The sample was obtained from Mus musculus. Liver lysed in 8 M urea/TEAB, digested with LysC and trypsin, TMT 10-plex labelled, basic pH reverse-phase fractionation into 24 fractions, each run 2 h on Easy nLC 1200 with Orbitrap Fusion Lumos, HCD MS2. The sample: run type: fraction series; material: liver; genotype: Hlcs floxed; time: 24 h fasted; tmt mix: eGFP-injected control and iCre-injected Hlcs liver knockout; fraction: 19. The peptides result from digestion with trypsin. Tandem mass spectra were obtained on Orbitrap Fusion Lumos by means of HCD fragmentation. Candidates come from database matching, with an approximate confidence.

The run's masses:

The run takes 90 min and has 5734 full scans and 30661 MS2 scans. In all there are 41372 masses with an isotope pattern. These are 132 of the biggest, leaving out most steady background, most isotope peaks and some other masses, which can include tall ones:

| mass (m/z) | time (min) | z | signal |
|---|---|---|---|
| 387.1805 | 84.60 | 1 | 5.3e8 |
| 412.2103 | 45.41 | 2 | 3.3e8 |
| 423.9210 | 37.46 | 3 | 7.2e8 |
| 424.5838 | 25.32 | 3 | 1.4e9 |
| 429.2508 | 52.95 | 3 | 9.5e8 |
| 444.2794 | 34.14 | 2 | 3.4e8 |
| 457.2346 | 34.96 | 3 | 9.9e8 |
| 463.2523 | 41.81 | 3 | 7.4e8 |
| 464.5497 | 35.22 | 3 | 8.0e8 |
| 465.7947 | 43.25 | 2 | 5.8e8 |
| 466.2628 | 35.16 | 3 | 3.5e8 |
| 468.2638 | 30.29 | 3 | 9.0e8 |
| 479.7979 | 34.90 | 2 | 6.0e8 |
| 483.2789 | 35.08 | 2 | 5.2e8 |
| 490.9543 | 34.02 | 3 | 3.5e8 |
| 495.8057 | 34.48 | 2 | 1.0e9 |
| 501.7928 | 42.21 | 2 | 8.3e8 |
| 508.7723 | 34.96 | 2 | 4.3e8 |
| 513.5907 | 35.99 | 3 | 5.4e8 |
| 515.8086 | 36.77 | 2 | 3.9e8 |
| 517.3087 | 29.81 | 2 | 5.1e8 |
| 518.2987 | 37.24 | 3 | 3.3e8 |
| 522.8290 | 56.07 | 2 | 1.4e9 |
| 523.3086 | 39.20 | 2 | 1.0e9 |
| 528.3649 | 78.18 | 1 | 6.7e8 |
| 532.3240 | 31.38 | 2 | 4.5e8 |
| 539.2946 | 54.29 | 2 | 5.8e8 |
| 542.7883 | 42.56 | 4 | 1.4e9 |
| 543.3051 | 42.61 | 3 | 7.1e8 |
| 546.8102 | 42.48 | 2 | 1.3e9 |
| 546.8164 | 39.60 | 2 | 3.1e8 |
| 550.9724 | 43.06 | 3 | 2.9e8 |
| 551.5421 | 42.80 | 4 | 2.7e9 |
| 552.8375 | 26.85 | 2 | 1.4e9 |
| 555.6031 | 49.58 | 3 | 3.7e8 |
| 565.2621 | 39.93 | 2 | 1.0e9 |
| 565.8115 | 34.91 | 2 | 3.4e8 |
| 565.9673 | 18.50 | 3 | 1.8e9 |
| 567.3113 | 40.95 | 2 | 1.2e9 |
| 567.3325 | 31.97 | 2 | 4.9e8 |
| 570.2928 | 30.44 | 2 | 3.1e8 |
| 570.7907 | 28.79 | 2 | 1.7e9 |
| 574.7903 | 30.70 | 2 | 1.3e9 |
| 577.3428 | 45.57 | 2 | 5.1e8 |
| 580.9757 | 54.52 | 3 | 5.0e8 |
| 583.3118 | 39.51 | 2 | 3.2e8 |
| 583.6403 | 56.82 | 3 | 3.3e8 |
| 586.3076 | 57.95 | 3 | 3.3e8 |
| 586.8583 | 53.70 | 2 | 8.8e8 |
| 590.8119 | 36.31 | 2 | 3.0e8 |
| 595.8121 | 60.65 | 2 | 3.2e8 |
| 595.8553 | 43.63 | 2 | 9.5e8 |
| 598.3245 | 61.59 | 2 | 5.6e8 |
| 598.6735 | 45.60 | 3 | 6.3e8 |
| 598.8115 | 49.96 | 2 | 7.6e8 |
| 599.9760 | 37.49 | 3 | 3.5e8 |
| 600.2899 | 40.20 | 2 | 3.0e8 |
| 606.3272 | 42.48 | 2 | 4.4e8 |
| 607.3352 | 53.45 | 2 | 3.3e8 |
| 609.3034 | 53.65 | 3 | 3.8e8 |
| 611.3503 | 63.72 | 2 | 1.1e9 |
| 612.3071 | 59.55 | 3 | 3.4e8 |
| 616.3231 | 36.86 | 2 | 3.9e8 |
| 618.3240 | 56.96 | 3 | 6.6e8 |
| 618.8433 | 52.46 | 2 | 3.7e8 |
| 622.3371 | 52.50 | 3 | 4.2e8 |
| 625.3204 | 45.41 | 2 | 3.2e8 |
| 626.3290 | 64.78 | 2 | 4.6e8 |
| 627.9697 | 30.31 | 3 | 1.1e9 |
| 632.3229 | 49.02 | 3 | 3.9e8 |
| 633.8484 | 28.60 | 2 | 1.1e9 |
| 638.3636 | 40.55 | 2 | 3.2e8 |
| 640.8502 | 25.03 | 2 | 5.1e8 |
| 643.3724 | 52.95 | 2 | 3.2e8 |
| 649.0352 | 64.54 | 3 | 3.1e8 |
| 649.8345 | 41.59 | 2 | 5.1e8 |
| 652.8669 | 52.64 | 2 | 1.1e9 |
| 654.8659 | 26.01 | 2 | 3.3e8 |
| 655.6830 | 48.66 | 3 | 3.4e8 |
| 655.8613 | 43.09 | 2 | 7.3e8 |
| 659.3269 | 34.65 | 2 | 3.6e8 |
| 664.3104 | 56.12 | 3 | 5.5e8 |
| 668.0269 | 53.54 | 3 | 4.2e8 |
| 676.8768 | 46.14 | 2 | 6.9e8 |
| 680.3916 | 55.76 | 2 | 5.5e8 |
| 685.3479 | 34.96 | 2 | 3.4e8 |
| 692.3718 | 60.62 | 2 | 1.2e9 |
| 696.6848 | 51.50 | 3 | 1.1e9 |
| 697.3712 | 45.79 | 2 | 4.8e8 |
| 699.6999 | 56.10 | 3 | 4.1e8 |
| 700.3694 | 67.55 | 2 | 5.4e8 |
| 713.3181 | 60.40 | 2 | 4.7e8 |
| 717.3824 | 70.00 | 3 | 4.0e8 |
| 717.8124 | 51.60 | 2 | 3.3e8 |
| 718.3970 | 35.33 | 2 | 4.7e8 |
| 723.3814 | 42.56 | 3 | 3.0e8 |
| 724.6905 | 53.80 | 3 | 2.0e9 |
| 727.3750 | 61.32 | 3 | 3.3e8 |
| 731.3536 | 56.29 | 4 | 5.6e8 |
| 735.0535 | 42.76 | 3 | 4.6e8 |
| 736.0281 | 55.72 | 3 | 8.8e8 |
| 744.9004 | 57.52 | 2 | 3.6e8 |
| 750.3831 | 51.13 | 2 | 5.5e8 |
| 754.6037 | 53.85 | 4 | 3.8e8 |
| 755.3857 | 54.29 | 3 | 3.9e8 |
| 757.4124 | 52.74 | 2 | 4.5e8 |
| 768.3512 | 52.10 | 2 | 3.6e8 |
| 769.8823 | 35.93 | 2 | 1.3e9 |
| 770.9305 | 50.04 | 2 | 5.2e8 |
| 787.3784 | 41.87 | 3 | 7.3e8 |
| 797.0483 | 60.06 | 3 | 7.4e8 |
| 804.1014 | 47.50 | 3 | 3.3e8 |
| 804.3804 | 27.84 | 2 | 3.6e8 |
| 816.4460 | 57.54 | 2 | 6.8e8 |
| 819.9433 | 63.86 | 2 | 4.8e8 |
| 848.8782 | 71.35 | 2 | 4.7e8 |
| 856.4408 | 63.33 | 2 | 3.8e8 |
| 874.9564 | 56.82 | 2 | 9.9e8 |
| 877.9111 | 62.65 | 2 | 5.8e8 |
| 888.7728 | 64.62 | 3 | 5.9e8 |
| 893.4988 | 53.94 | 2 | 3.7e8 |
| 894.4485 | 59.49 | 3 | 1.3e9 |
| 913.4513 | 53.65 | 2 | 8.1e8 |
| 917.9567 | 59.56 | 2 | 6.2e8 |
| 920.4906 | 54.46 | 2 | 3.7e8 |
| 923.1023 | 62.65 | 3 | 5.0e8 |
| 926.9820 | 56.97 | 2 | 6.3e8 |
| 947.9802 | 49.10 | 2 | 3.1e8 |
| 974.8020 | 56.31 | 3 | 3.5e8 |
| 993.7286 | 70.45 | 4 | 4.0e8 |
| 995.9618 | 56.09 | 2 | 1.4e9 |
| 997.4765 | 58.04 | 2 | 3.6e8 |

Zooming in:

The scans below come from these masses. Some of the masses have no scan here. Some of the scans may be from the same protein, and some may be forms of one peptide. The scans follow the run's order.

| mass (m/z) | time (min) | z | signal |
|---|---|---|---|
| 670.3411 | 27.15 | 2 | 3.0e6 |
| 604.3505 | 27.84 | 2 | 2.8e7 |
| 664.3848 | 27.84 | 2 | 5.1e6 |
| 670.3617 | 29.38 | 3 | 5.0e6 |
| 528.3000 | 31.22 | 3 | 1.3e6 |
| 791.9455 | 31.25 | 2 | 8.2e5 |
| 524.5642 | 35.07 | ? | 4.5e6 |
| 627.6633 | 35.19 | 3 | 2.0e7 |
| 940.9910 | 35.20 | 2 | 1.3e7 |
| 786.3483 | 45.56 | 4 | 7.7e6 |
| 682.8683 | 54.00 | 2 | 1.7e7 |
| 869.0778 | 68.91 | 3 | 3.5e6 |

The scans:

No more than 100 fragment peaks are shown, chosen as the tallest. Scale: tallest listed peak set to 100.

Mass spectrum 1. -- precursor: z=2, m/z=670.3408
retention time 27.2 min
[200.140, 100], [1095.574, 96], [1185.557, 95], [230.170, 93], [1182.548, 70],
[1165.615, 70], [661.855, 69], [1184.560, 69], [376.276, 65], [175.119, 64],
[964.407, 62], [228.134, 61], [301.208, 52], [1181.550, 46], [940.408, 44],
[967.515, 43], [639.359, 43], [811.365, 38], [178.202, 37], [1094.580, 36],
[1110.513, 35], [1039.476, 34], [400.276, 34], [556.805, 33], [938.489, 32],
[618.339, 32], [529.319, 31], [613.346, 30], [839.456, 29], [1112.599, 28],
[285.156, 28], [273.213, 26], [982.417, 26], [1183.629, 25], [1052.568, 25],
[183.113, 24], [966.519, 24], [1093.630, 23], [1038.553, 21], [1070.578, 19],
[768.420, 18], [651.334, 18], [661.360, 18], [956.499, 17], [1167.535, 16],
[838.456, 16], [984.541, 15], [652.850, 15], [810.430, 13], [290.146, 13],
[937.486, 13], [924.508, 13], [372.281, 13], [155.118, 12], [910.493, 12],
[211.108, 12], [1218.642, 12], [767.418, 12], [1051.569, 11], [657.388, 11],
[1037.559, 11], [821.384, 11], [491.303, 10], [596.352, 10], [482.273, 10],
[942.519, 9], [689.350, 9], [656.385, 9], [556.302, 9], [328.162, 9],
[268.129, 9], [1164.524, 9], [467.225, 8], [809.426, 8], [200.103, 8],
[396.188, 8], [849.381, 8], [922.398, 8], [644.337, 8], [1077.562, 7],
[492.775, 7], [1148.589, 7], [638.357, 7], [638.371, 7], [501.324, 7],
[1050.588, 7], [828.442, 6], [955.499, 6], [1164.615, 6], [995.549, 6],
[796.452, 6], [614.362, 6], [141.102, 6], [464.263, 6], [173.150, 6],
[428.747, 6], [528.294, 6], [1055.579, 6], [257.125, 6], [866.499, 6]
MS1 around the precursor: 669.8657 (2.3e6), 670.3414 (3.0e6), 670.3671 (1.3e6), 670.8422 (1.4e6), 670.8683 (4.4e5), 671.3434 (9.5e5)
Matched peaks: 376.276 y1 +K(+229.16) | 491.303 y2 +D | 651.334 y3 +C(+57.02) | 811.365 y4 +C(+57.02) | 940.408 y5 +E | 1039.476 y6 +V | 301.208 b1 +(+229.16)-A | 400.276 b2 +V | 529.319 b3 +E | 689.350 b4 +C(+57.02) | 849.381 b5 +C(+57.02) | 964.407 b6 +D | 922.398 y5-H2O | 273.213 a1 | 372.281 a2 | 501.324 a3 | 821.384 a5 | 230.170 intact tag
Peptide call: (+229.16)-AVEC(+57.02)C(+57.02)DK(+229.16) - 99%
Protein: Peptidyl-prolyl cis-trans isomerase FKBP5 (Fkbp5, Q64378)

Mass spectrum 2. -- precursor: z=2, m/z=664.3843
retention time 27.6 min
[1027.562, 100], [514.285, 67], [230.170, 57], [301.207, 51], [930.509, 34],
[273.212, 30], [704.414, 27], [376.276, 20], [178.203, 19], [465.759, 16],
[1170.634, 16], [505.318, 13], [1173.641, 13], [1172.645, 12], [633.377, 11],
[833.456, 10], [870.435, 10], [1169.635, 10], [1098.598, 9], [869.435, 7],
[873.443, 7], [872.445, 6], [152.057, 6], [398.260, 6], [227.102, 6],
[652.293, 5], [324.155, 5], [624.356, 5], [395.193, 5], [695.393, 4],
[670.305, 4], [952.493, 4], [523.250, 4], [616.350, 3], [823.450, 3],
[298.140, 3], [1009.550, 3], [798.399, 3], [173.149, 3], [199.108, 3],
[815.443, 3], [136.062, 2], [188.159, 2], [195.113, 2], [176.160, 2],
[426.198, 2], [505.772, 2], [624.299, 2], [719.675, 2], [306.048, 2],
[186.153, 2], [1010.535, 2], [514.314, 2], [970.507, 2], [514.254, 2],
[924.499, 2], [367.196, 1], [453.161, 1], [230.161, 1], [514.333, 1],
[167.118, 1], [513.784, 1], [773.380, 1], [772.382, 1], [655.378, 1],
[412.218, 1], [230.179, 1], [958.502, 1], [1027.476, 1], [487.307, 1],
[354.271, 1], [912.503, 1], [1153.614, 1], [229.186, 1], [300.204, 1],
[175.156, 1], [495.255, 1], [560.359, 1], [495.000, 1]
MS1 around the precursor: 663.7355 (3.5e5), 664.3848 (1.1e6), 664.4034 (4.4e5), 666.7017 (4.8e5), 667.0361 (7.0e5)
Matched peaks: 376.276 y1 +K(+229.16) | 505.318 y2 +E | 633.377 y3 +Q | 704.414 y4 +A | 833.456 y5 +E | 930.509 y6 +P | 465.759 y6++ | 1027.562 y7 +P | 514.285 y7++ | 301.207 b1 +(+229.16)-A | 398.260 b2 +P | 624.356 b4 +PE | 695.393 b5 +A | 823.450 b6 +Q | 952.493 b7 +E | 487.307 y2-H2O | 616.350 y3-NH3 | 815.443 y5-H2O | 912.503 y6-H2O | 1009.550 y7-H2O | 1010.535 y7-NH3 | 505.772 y7-NH3++ | 273.212 a1 | 924.499 a7 | 655.378 p-H2O++ | 167.118 internal-PP-CO | 195.113 internal-PP | 199.108 internal-PE-CO | 227.102 internal-PE | 298.140 internal-PEA | 324.155 internal-PPE | 395.193 internal-PPEA | 426.198 internal-PEAQ | 523.250 internal-PPEAQ | 652.293 internal-PPEAQE | 230.170 intact tag
Peptide call: (+229.16)-APPEAQEK(+229.16) - 99%
Protein: Cytochrome c oxidase copper chaperone (Cox17, P56394)

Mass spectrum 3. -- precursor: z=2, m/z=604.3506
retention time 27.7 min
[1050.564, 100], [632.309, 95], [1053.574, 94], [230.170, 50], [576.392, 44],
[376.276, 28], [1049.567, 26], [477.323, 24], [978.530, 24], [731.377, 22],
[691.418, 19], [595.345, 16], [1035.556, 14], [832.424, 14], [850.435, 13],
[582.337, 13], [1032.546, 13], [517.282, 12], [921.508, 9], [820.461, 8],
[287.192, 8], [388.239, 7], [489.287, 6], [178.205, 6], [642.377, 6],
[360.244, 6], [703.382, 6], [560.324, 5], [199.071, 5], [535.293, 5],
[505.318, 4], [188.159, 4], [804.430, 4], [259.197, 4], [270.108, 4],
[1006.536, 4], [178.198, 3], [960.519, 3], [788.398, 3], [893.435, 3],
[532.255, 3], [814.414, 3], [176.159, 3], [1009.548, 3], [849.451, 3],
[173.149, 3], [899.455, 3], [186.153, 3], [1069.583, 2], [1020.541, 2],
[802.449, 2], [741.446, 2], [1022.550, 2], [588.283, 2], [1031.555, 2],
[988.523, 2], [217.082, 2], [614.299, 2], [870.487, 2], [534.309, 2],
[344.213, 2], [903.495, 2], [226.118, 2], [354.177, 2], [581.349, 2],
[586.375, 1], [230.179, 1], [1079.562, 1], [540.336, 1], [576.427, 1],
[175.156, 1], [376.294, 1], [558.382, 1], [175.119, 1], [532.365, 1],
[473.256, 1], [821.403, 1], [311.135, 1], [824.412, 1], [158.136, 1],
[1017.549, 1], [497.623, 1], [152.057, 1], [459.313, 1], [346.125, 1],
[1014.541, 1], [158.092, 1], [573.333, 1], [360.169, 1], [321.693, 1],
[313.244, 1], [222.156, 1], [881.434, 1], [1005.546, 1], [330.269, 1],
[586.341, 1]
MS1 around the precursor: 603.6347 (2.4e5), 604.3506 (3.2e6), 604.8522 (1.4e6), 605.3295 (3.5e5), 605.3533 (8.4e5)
Matched peaks: 376.276 y1 +K(+229.16) | 477.323 y2 +T | 576.392 y3 +V | 691.418 y4 +D | 820.461 y5 +E | 921.508 y6 +T | 287.192 b1 +(+229.16)-G | 388.239 b2 +T | 517.282 b3 +E | 632.309 b4 +D | 731.377 b5 +V | 832.424 b6 +T | 459.313 y2-H2O | 558.382 y3-H2O | 802.449 y5-H2O | 903.495 y6-H2O | 614.299 b4-H2O | 814.414 b6-H2O | 259.197 a1 | 360.244 a2 | 489.287 a3 | 703.382 a5 | 804.430 a6 | 595.345 p-H2O++ | 346.125 internal-TED | 230.170 intact tag
Peptide call: (+229.16)-GTEDVTK(+229.16) - 99%
Protein: Solute carrier family 2, facilitated glucose transporter member 2 (Slc2a2, P14246)

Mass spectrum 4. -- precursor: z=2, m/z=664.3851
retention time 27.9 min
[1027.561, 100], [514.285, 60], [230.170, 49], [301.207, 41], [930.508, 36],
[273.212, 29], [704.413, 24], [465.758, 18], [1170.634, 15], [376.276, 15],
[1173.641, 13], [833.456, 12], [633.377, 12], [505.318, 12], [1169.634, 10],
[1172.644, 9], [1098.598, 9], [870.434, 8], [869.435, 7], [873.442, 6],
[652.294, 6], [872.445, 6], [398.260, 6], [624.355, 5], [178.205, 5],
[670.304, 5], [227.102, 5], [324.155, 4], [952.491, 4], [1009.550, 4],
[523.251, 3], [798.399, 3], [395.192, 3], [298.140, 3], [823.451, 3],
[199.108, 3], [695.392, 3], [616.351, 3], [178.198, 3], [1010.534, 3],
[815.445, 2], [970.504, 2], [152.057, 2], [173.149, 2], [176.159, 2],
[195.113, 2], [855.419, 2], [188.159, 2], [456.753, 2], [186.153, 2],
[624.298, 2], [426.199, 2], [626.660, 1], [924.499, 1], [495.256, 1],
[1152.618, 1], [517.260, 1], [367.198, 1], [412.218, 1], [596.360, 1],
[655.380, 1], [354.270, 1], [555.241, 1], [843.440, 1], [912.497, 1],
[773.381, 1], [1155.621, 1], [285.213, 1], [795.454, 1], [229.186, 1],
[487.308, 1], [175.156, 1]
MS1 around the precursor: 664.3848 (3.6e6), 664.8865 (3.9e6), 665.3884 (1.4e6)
The same precursor as scan 2 and at about the same time. The peaks in common include that scan's y2, y3, y4, y5, y6, y6++, y7 and y7++.
Matched peaks: 376.276 y1 +K(+229.16) | 505.318 y2 +E | 633.377 y3 +Q | 704.413 y4 +A | 833.456 y5 +E | 930.508 y6 +P | 465.758 y6++ | 1027.561 y7 +P | 514.285 y7++ | 301.207 b1 +(+229.16)-A | 398.260 b2 +P | 624.355 b4 +PE | 695.392 b5 +A | 823.451 b6 +Q | 952.491 b7 +E | 487.308 y2-H2O | 616.351 y3-NH3 | 815.445 y5-H2O | 912.497 y6-H2O | 456.753 y6-H2O++ | 1009.550 y7-H2O | 1010.534 y7-NH3 | 273.212 a1 | 596.360 a4 | 795.454 a6 | 924.499 a7 | 655.380 p-H2O++ | 195.113 internal-PP | 199.108 internal-PE-CO | 227.102 internal-PE | 298.140 internal-PEA | 324.155 internal-PPE | 395.192 internal-PPEA | 426.199 internal-PEAQ | 523.251 internal-PPEAQ | 555.241 internal-PEAQE | 652.294 internal-PPEAQE | 230.170 intact tag
Peptide call: (+229.16)-APPEAQEK(+229.16) - 99%
Protein: Cytochrome c oxidase copper chaperone (Cox17, P56394)

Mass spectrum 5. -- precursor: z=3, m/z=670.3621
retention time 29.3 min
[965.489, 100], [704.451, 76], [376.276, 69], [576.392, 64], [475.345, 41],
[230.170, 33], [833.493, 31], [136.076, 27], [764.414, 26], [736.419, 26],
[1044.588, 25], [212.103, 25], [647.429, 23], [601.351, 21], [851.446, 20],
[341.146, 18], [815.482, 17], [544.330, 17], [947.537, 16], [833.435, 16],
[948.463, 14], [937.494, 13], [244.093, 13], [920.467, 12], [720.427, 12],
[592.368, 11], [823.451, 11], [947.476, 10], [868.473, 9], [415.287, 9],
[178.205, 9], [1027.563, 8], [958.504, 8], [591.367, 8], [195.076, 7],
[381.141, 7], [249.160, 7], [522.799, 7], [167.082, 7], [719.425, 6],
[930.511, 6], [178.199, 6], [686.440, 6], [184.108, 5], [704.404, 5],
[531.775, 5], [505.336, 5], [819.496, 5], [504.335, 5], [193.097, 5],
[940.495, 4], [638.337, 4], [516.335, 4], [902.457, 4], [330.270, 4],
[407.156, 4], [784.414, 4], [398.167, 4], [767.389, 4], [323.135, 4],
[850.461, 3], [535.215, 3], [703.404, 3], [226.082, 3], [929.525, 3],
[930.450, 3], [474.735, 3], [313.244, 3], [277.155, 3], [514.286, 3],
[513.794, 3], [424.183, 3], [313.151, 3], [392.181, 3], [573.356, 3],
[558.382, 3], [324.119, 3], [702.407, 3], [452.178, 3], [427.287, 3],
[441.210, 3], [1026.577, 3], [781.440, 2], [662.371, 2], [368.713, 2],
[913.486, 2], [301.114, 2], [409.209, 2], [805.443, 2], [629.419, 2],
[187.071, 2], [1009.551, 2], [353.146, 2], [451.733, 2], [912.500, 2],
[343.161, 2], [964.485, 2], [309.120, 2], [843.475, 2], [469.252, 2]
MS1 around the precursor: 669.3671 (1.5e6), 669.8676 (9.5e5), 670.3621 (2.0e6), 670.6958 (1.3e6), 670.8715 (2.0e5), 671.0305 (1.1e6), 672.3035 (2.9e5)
Matched peaks: 376.276 y1 +K(+229.16) | 475.345 y2 +V | 576.392 y3 +T | 647.429 y4 +A | 704.451 y5 +G | 833.493 y6 +E | 947.537 y7 +N | 1044.588 y8 +P | 522.799 y8++ | 415.287 b2 +K(+229.16)G | 544.330 b3 +E | 601.351 b4 +G | 764.414 b5 +Y | 851.446 b6 +S | 965.489 b7 +N | 531.775 b8++ +P | 558.382 y3-H2O | 629.419 y4-H2O | 686.440 y5-H2O | 815.482 y6-H2O | 929.525 y7-H2O | 930.511 y7-NH3 | 1026.577 y8-H2O | 1027.563 y8-NH3 | 513.794 y8-H2O++ | 514.286 y8-NH3++ | 833.435 b6-H2O | 947.476 b7-H2O | 948.463 b7-NH3 | 474.735 b7-NH3++ | 330.270 a1 | 516.335 a3 | 573.356 a4 | 736.419 a5 | 823.451 a6 | 937.494 a7 | 184.108 internal-NP-CO | 187.071 internal-GE | 212.103 internal-NP | 226.082 internal-NE-H2O | 244.093 internal-NE | 301.114 internal-NEG | 323.135 internal-PNE-H2O | 341.146 internal-PNE | 398.167 internal-PNEG | 407.156 internal-GEGY | 136.076 imm Y | 230.170 intact tag
Peptide call: K(+229.16)GEGYSNPNEGATVK(+229.16) - 65%; else (+229.16)-KGEGYSNPNEGATVK(+229.16) - 30%
Protein: Peptidyl-prolyl cis-trans isomerase FKBP5 (Fkbp5, Q64378)

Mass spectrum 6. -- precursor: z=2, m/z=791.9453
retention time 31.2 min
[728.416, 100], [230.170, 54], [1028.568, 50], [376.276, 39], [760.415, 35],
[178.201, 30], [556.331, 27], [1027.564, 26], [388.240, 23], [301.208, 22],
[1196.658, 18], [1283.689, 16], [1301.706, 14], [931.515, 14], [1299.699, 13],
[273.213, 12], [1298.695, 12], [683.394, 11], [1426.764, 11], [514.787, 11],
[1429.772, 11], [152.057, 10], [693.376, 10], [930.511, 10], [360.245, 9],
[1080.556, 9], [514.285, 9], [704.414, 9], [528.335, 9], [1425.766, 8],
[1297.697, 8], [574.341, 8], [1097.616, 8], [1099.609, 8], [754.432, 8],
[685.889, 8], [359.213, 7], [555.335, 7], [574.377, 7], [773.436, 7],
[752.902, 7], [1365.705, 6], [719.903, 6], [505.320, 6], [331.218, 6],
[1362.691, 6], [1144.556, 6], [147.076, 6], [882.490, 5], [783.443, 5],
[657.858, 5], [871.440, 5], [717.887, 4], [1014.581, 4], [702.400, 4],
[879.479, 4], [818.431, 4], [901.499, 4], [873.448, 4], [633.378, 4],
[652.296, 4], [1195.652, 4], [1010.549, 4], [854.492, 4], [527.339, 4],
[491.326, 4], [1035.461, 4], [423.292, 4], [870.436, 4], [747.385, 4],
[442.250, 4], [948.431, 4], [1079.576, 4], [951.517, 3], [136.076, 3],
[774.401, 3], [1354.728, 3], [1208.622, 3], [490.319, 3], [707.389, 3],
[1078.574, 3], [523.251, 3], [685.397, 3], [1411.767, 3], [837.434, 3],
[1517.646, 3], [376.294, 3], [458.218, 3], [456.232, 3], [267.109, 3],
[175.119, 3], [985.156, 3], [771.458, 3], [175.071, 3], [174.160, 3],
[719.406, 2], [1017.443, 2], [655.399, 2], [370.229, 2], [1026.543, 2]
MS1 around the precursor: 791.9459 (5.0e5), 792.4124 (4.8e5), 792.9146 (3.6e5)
Against scan 4, the neutral mass is about 255.12 Da heavier. The peaks in common include that scan's b1, y1, y2, y3, y4, y6, y7 and y7++. Moved by the same mass: that scan's b4 to 879.479 (b7 here), b6 to 1078.574 (b9 here).
Matched peaks: 376.276 y1 +K(+229.16) | 505.320 y2 +E | 633.378 y3 +Q | 704.414 y4 +A | 930.511 y6 +PE | 1027.564 y7 +P | 514.285 y7++ | 1195.652 y9 +PA | 301.208 b1 +(+229.16)-A | 388.240 b2 +S | 556.331 b4 +PA | 879.479 b7 +PPE | 1078.574 b9 +AQ | 370.229 b2-H2O | 273.213 a1 | 360.245 a2 | 528.335 a4 | 523.251 internal-PPEAQ | 652.296 internal-PPEAQE | 230.170 intact tag | 514.787 y7++ M+1 | 1079.576 b9 M+1
Peptide call: (+229.16)-ASPAPPEAQEK(+229.16) - 99%
Protein: Cytochrome c oxidase copper chaperone (Cox17, P56394)

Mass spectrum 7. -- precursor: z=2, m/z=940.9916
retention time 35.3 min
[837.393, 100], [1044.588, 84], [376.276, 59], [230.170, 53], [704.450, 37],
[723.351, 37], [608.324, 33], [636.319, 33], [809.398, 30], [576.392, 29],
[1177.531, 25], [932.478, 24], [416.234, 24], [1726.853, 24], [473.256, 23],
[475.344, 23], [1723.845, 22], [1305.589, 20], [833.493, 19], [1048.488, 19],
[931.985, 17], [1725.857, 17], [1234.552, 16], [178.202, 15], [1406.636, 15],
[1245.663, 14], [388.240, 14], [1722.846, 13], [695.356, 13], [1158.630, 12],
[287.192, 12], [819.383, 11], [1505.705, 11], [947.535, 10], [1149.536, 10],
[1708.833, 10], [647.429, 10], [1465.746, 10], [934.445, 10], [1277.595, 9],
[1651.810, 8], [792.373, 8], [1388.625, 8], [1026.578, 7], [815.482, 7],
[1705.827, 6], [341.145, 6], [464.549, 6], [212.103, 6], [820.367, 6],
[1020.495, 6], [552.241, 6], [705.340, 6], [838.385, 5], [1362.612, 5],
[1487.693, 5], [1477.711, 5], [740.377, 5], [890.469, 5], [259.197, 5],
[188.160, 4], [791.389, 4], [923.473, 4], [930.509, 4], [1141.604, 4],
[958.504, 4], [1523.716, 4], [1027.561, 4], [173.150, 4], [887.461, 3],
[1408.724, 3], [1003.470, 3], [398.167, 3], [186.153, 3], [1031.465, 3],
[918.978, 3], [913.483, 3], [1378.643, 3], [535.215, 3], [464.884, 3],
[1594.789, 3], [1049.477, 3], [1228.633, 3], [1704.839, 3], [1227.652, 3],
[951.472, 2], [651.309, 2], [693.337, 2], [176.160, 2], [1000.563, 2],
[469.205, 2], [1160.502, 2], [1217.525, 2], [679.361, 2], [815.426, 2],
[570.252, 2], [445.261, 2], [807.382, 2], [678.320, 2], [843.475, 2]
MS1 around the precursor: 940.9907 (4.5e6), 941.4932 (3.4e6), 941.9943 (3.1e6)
Matched peaks: 376.276 y1 +K(+229.16) | 475.344 y2 +V | 576.392 y3 +T | 647.429 y4 +A | 704.450 y5 +G | 833.493 y6 +E | 947.535 y7 +N | 1044.588 y8 +P | 1158.630 y9 +N | 1245.663 y10 +S | 1408.724 y11 +Y | 1465.746 y12 +G | 1594.789 y13 +E | 287.192 b1 +(+229.16)-G | 416.234 b2 +E | 473.256 b3 +G | 636.319 b4 +Y | 723.351 b5 +S | 837.393 b6 +N | 934.445 b7 +P | 1048.488 b8 +N | 1177.531 b9 +E | 1234.552 b10 +G | 1305.589 b11 +A | 1406.636 b12 +T | 1505.705 b13 +V | 815.482 y6-H2O | 930.509 y7-NH3 | 1026.578 y8-H2O | 1027.561 y8-NH3 | 1141.604 y9-NH3 | 1227.652 y10-H2O | 1228.633 y10-NH3 | 705.340 b5-H2O | 819.383 b6-H2O | 820.367 b6-NH3 | 1031.465 b8-NH3 | 1160.502 b9-NH3 | 1217.525 b10-NH3 | 1388.625 b12-H2O | 1487.693 b13-H2O | 259.197 a1 | 388.240 a2 | 445.261 a3 | 608.324 a4 | 695.356 a5 | 809.398 a6 | 1020.495 a8 | 1149.536 a9 | 1277.595 a11 | 1378.643 a12 | 1477.711 a13 | 931.985 p-H2O++ | 932.478 p-NH3++ | 212.103 internal-NP | 341.145 internal-PNE | 398.167 internal-PNEG | 469.205 internal-PNEGA | 570.252 internal-PNEGAT | 230.170 intact tag
Peptide call: (+229.16)-GEGYSNPNEGATVK(+229.16) - 99%
Protein: Peptidyl-prolyl cis-trans isomerase FKBP5 (Fkbp5, Q64378)

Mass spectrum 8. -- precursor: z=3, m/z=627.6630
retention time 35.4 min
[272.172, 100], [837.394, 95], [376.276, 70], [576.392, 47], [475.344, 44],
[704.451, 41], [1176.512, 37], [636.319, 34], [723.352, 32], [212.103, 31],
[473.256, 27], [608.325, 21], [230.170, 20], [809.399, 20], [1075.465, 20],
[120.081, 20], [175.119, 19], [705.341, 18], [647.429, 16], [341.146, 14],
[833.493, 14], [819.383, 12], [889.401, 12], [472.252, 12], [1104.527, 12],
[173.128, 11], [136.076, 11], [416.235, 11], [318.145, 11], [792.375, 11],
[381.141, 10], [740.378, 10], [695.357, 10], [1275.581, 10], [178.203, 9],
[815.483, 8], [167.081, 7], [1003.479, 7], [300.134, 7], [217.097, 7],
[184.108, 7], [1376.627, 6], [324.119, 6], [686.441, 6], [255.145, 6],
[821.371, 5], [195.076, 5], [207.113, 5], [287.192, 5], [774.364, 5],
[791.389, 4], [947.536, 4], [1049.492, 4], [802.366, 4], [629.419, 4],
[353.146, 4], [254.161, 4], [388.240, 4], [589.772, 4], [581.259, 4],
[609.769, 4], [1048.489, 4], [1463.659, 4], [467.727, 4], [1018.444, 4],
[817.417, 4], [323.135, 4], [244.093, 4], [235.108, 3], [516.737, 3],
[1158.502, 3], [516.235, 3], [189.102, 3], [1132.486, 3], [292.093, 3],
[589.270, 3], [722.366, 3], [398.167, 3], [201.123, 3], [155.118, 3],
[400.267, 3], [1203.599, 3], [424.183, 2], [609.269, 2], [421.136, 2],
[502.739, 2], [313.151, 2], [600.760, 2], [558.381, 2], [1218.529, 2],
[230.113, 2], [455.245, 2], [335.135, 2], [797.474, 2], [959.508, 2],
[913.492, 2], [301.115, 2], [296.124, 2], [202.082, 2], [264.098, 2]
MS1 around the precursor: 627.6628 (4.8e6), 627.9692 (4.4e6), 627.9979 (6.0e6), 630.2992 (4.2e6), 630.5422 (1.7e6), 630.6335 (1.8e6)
Same neutral mass as scan 7, in a different charge state and at about the same time. The peaks in common include scan 7's b8, y1, y2, y3, y4, y5, y6 and y7.
Matched peaks: 376.276 y1 +K(+229.16) | 475.344 y2 +V | 576.392 y3 +T | 647.429 y4 +A | 704.451 y5 +G | 833.493 y6 +E | 947.536 y7 +N | 287.192 b1 +(+229.16)-G | 416.235 b2 +E | 473.256 b3 +G | 636.319 b4 +Y | 723.352 b5 +S | 837.394 b6 +N | 1048.489 b8 +PN | 558.381 y3-H2O | 629.419 y4-H2O | 686.441 y5-H2O | 815.483 y6-H2O | 455.245 b3-H2O | 705.341 b5-H2O | 819.383 b6-H2O | 388.240 a2 | 608.325 a4 | 695.357 a5 | 809.399 a6 | 173.128 internal-TV-CO | 184.108 internal-NP-CO | 201.123 internal-TV | 202.082 internal-SN | 212.103 internal-NP | 230.113 internal-GAT | 244.093 internal-NE | 301.115 internal-NEG | 323.135 internal-PNE-H2O | 341.146 internal-PNE | 398.167 internal-PNEG | 136.076 imm Y | 230.170 intact tag | 1049.492 b8 M+1
Peptide call: (+229.16)-GEGYSNPNEGATVK(+229.16) - 99%
Protein: Peptidyl-prolyl cis-trans isomerase FKBP5 (Fkbp5, Q64378)

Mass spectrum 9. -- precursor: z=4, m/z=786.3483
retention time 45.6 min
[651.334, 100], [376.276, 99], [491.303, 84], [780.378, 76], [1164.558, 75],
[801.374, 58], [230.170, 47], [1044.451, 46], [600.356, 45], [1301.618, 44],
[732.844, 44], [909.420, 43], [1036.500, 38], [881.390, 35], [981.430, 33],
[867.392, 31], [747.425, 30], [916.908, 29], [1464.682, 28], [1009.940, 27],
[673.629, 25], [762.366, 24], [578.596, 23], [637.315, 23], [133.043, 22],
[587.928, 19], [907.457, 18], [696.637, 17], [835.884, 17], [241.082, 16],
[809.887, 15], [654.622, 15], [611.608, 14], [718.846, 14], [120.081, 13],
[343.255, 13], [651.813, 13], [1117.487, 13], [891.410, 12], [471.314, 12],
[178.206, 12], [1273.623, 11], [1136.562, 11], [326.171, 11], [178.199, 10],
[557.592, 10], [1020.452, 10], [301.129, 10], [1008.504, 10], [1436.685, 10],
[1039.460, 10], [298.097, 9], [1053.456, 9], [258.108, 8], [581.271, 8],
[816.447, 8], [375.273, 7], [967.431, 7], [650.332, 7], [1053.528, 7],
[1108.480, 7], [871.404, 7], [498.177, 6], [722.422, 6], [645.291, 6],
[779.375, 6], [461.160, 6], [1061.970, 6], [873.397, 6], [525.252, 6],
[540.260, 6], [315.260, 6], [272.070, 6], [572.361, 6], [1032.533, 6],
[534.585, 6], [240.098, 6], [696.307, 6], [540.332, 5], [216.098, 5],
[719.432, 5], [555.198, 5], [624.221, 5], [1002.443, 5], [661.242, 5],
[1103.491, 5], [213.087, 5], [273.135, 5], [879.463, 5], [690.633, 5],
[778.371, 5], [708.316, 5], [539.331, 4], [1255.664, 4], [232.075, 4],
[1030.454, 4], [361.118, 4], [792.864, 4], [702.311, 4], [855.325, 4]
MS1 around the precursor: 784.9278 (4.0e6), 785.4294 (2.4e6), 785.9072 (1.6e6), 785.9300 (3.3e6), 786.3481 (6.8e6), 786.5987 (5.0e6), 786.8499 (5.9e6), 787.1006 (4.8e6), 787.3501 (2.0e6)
Matched peaks: 376.276 y1 +K(+229.16) | 491.303 y2 +D | 651.334 y3 +C(+57.02) | 326.171 y3++ | 780.378 y4 +E | 909.420 y5 +E | 343.255 b1 +(+229.16)-I | 471.314 b2 +Q | 600.356 b3 +E | 747.425 b4 +F | 907.457 b5 +C(+57.02) | 1036.500 b6 +E | 1164.558 b7 +Q | 1301.618 b8 +H | 1464.682 b9 +Y | 732.844 b9++ | 801.374 b10++ +H | 534.585 b10+++ | 881.390 b11++ +C(+57.02) | 587.928 b11+++ | 916.908 b12++ +A | 611.608 b12+++ | 981.430 b13++ +E | 654.622 b13+++ | 1009.940 b14++ +G | 673.629 b14+++ | 1053.456 b15++ +S | 1117.487 b16++ +Q | 762.366 y4-H2O | 891.410 y5-H2O | 1020.452 y6-NH3 | 792.864 b10-NH3++ | 1044.451 b15-H2O++ | 1108.480 b16-H2O++ | 315.260 a1 | 572.361 a3 | 719.432 a4 | 879.463 a5 | 1008.504 a6 | 1136.562 a7 | 1273.623 a8 | 1436.685 a9 | 216.098 internal-SQ | 232.075 internal-C(+57.02)A | 240.098 internal-QE-H2O | 258.108 internal-QE | 273.135 internal-HY-CO | 298.097 internal-HC(+57.02) | 301.129 internal-HY | 361.118 internal-C(+57.02)AE | 461.160 internal-YHC(+57.02) | 498.177 internal-HC(+57.02)AE | 555.198 internal-C(+57.02)EQH | 120.081 imm F | 133.043 imm C(cam) | 230.170 intact tag
Peptide call: (+229.16)-IQEFC(+57.02)EQHYHC(+57.02)AEGSQEEC(+57.02)DK(+229.16) - 99%
Protein: Tyrosine aminotransferase (Tat, Q8QZR1)

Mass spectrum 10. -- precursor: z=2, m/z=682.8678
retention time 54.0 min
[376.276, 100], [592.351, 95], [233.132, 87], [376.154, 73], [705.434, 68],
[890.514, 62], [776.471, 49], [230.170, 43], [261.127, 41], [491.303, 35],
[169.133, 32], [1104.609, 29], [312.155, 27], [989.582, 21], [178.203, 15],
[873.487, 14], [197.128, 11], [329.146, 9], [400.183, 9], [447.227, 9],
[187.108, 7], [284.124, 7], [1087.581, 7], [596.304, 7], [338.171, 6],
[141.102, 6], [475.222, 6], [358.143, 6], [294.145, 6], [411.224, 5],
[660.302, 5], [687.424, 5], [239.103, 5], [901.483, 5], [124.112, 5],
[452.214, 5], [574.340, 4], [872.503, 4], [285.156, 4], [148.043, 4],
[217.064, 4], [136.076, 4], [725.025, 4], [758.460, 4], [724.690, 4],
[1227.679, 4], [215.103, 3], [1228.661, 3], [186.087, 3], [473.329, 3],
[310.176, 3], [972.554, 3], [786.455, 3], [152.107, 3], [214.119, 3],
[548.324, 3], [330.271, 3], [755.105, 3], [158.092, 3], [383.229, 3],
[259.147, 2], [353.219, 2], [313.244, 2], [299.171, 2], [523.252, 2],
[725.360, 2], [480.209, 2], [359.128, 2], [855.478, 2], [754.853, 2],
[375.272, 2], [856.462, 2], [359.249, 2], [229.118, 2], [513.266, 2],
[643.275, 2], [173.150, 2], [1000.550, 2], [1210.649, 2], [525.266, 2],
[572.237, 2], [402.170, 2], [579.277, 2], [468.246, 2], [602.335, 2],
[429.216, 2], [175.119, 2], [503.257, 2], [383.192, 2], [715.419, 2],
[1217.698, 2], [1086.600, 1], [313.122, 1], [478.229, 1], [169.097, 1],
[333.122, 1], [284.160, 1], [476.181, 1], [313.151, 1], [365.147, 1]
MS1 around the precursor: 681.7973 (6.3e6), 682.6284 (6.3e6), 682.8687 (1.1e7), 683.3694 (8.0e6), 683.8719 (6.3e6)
Matched peaks: 376.276 y1 +K(+229.16) | 491.303 y2 +D | 592.351 y3 +T | 705.434 y4 +L | 776.471 y5 +A | 890.514 y6 +N | 989.582 y7 +V | 1104.609 y8 +D | 1217.698 y9 +I | 261.127 b2 +M(+15.99)I | 376.154 b3 +D | 475.222 b4 +V | 660.302 b6 +NA | 359.249 y1-NH3 | 574.340 y3-H2O | 687.424 y4-H2O | 758.460 y5-H2O | 872.503 y6-H2O | 873.487 y6-NH3 | 972.554 y7-NH3 | 1086.600 y8-H2O | 1087.581 y8-NH3 | 197.128 b2-CH4SO | 312.155 b3-CH4SO | 358.143 b3-H2O | 411.224 b4-CH4SO | 525.266 b5-CH4SO | 572.237 b5-NH3 | 596.304 b6-CH4SO | 643.275 b6-NH3 | 233.132 a2 | 447.227 a4 | 158.092 internal-NA-CO | 186.087 internal-NA | 187.108 internal-DV-CO | 214.119 internal-VN | 215.103 internal-DV | 229.118 internal-ID | 285.156 internal-VNA | 299.171 internal-NAL | 329.146 internal-DVN | 400.183 internal-DVNA | 230.170 intact tag
Peptide call: M(+15.99)IDVNALTDK(+229.16) - 99%
Protein: Xaa-Pro aminopeptidase 1 (Xpnpep1, Q6P1B1)

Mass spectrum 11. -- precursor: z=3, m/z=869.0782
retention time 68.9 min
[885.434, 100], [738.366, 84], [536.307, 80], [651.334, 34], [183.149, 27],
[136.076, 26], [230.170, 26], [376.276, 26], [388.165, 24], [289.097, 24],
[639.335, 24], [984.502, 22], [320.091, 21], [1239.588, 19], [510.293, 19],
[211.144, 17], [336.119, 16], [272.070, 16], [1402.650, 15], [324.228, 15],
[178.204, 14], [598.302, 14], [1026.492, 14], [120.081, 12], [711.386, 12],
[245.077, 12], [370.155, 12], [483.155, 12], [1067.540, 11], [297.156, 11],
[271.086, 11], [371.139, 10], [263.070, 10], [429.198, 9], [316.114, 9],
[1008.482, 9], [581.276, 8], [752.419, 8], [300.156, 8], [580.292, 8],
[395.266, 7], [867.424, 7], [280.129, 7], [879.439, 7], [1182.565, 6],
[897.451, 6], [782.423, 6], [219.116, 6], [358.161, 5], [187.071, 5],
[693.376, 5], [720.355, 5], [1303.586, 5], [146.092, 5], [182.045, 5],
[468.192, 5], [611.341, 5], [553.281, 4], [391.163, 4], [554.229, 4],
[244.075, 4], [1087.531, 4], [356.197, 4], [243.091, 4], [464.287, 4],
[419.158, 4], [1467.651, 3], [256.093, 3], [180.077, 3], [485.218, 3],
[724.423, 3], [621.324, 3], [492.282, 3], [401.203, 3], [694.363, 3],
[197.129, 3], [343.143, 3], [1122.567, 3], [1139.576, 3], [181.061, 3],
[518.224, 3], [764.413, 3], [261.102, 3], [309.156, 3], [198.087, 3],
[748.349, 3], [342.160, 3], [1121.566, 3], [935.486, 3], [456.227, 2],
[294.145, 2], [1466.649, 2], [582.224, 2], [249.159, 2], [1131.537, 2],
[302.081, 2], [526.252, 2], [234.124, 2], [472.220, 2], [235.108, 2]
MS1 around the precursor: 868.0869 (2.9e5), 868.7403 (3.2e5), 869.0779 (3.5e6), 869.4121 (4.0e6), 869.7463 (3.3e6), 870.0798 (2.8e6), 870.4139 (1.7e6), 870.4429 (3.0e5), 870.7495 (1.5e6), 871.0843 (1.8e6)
Matched peaks: 376.276 y1 +K(+229.16) | 536.307 y2 +C(+57.02) | 651.334 y3 +D | 738.366 y4 +S | 885.434 y5 +F | 984.502 y6 +V | 1131.537 y7 +M(+15.99) | 1303.586 y9 +GD | 1466.649 y10 +Y | 289.097 b2 +QC(+57.02) | 388.165 b3 +V | 485.218 b4 +P | 598.302 b5 +I | 711.386 b6 +L | 782.423 b7 +A | 897.451 b8 +D | 1026.492 b9 +E | 1139.576 b10 +I | 720.355 y4-H2O | 867.424 y5-H2O | 1067.540 y7-CH4SO | 1182.565 y8-CH4SO | 1239.588 y9-CH4SO | 1402.650 y10-CH4SO | 271.086 b2-H2O | 272.070 b2-NH3 | 370.155 b3-H2O | 371.139 b3-NH3 | 468.192 b4-NH3 | 580.292 b5-H2O | 581.276 b5-NH3 | 693.376 b6-H2O | 694.363 b6-NH3 | 764.413 b7-H2O | 879.439 b8-H2O | 1008.482 b9-H2O | 1121.566 b10-H2O | 261.102 a2 | 183.149 internal-PI-CO | 187.071 internal-AD | 197.129 internal-VP | 211.144 internal-PI | 235.108 internal-FS | 245.077 internal-DE | 263.070 internal-DM(+15.99) | 300.156 internal-LAD | 316.114 internal-ADE | 320.091 internal-GDM(+15.99) | 324.228 internal-PIL | 336.119 internal-YGD | 358.161 internal-DEI | 395.266 internal-PILA | 419.158 internal-GDM(+15.99)V | 429.198 internal-LADE | 483.155 internal-YGDM(+15.99) | 510.293 internal-PILAD | 639.335 internal-PILADE | 120.081 imm F | 136.076 imm Y | 230.170 intact tag | 1122.567 b10-H2O M+1 | 1467.651 y10 M+1
Peptide call: QC(+57.02)VPILADEIYGDM(+15.99)VFSDC(+57.02)K(+229.16) - 99%
Protein: Tyrosine aminotransferase (Tat, Q8QZR1)

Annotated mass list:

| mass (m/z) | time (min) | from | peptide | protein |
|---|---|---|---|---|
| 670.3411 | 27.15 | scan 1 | (+229.16)-AVEC(+57.02)C(+57.02)DK(+229.16) | Fkbp5 |
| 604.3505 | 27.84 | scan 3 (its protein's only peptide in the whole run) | (+229.16)-GTEDVTK(+229.16) | Slc2a2 (rests on one peptide) |
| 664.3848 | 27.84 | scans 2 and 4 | (+229.16)-APPEAQEK(+229.16) | Cox17 |
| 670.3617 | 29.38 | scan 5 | K(+229.16)GEGYSNPNEGATVK(+229.16) (site uncertain) | Fkbp5 |
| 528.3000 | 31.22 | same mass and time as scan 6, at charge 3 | (+229.16)-ASPAPPEAQEK(+229.16) | Cox17 |
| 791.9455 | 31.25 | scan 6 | (+229.16)-ASPAPPEAQEK(+229.16) | Cox17 |
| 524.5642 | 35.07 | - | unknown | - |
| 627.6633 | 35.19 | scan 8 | (+229.16)-GEGYSNPNEGATVK(+229.16) | Fkbp5 |
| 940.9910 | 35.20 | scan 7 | (+229.16)-GEGYSNPNEGATVK(+229.16) | Fkbp5 |
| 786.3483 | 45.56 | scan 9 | (+229.16)-IQEFC(+57.02)EQHYHC(+57.02)AEGSQEEC(+57.02)DK(+229.16) | Tat |
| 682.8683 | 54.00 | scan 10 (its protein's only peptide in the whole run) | M(+15.99)IDVNALTDK(+229.16) | Xpnpep1 (rests on one peptide) |
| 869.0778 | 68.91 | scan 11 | QC(+57.02)VPILADEIYGDM(+15.99)VFSDC(+57.02)K(+229.16) | Tat |

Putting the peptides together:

- Scans 1, 5, 7 and 8: 3 peptides of Peptidyl-prolyl cis-trans isomerase FKBP5 (Fkbp5, Q64378). These scans cover residues 155-169 and 336-342 of its 456 residues.
- Scans 2, 4 and 6: 2 peptides of Cytochrome c oxidase copper chaperone (Cox17, P56394). These scans cover residues 7-17 of its 63 residues.
- Scans 9 and 11: 2 peptides of Tyrosine aminotransferase (Tat, Q8QZR1). These scans cover residues 240-259 and 434-454 of its 454 residues.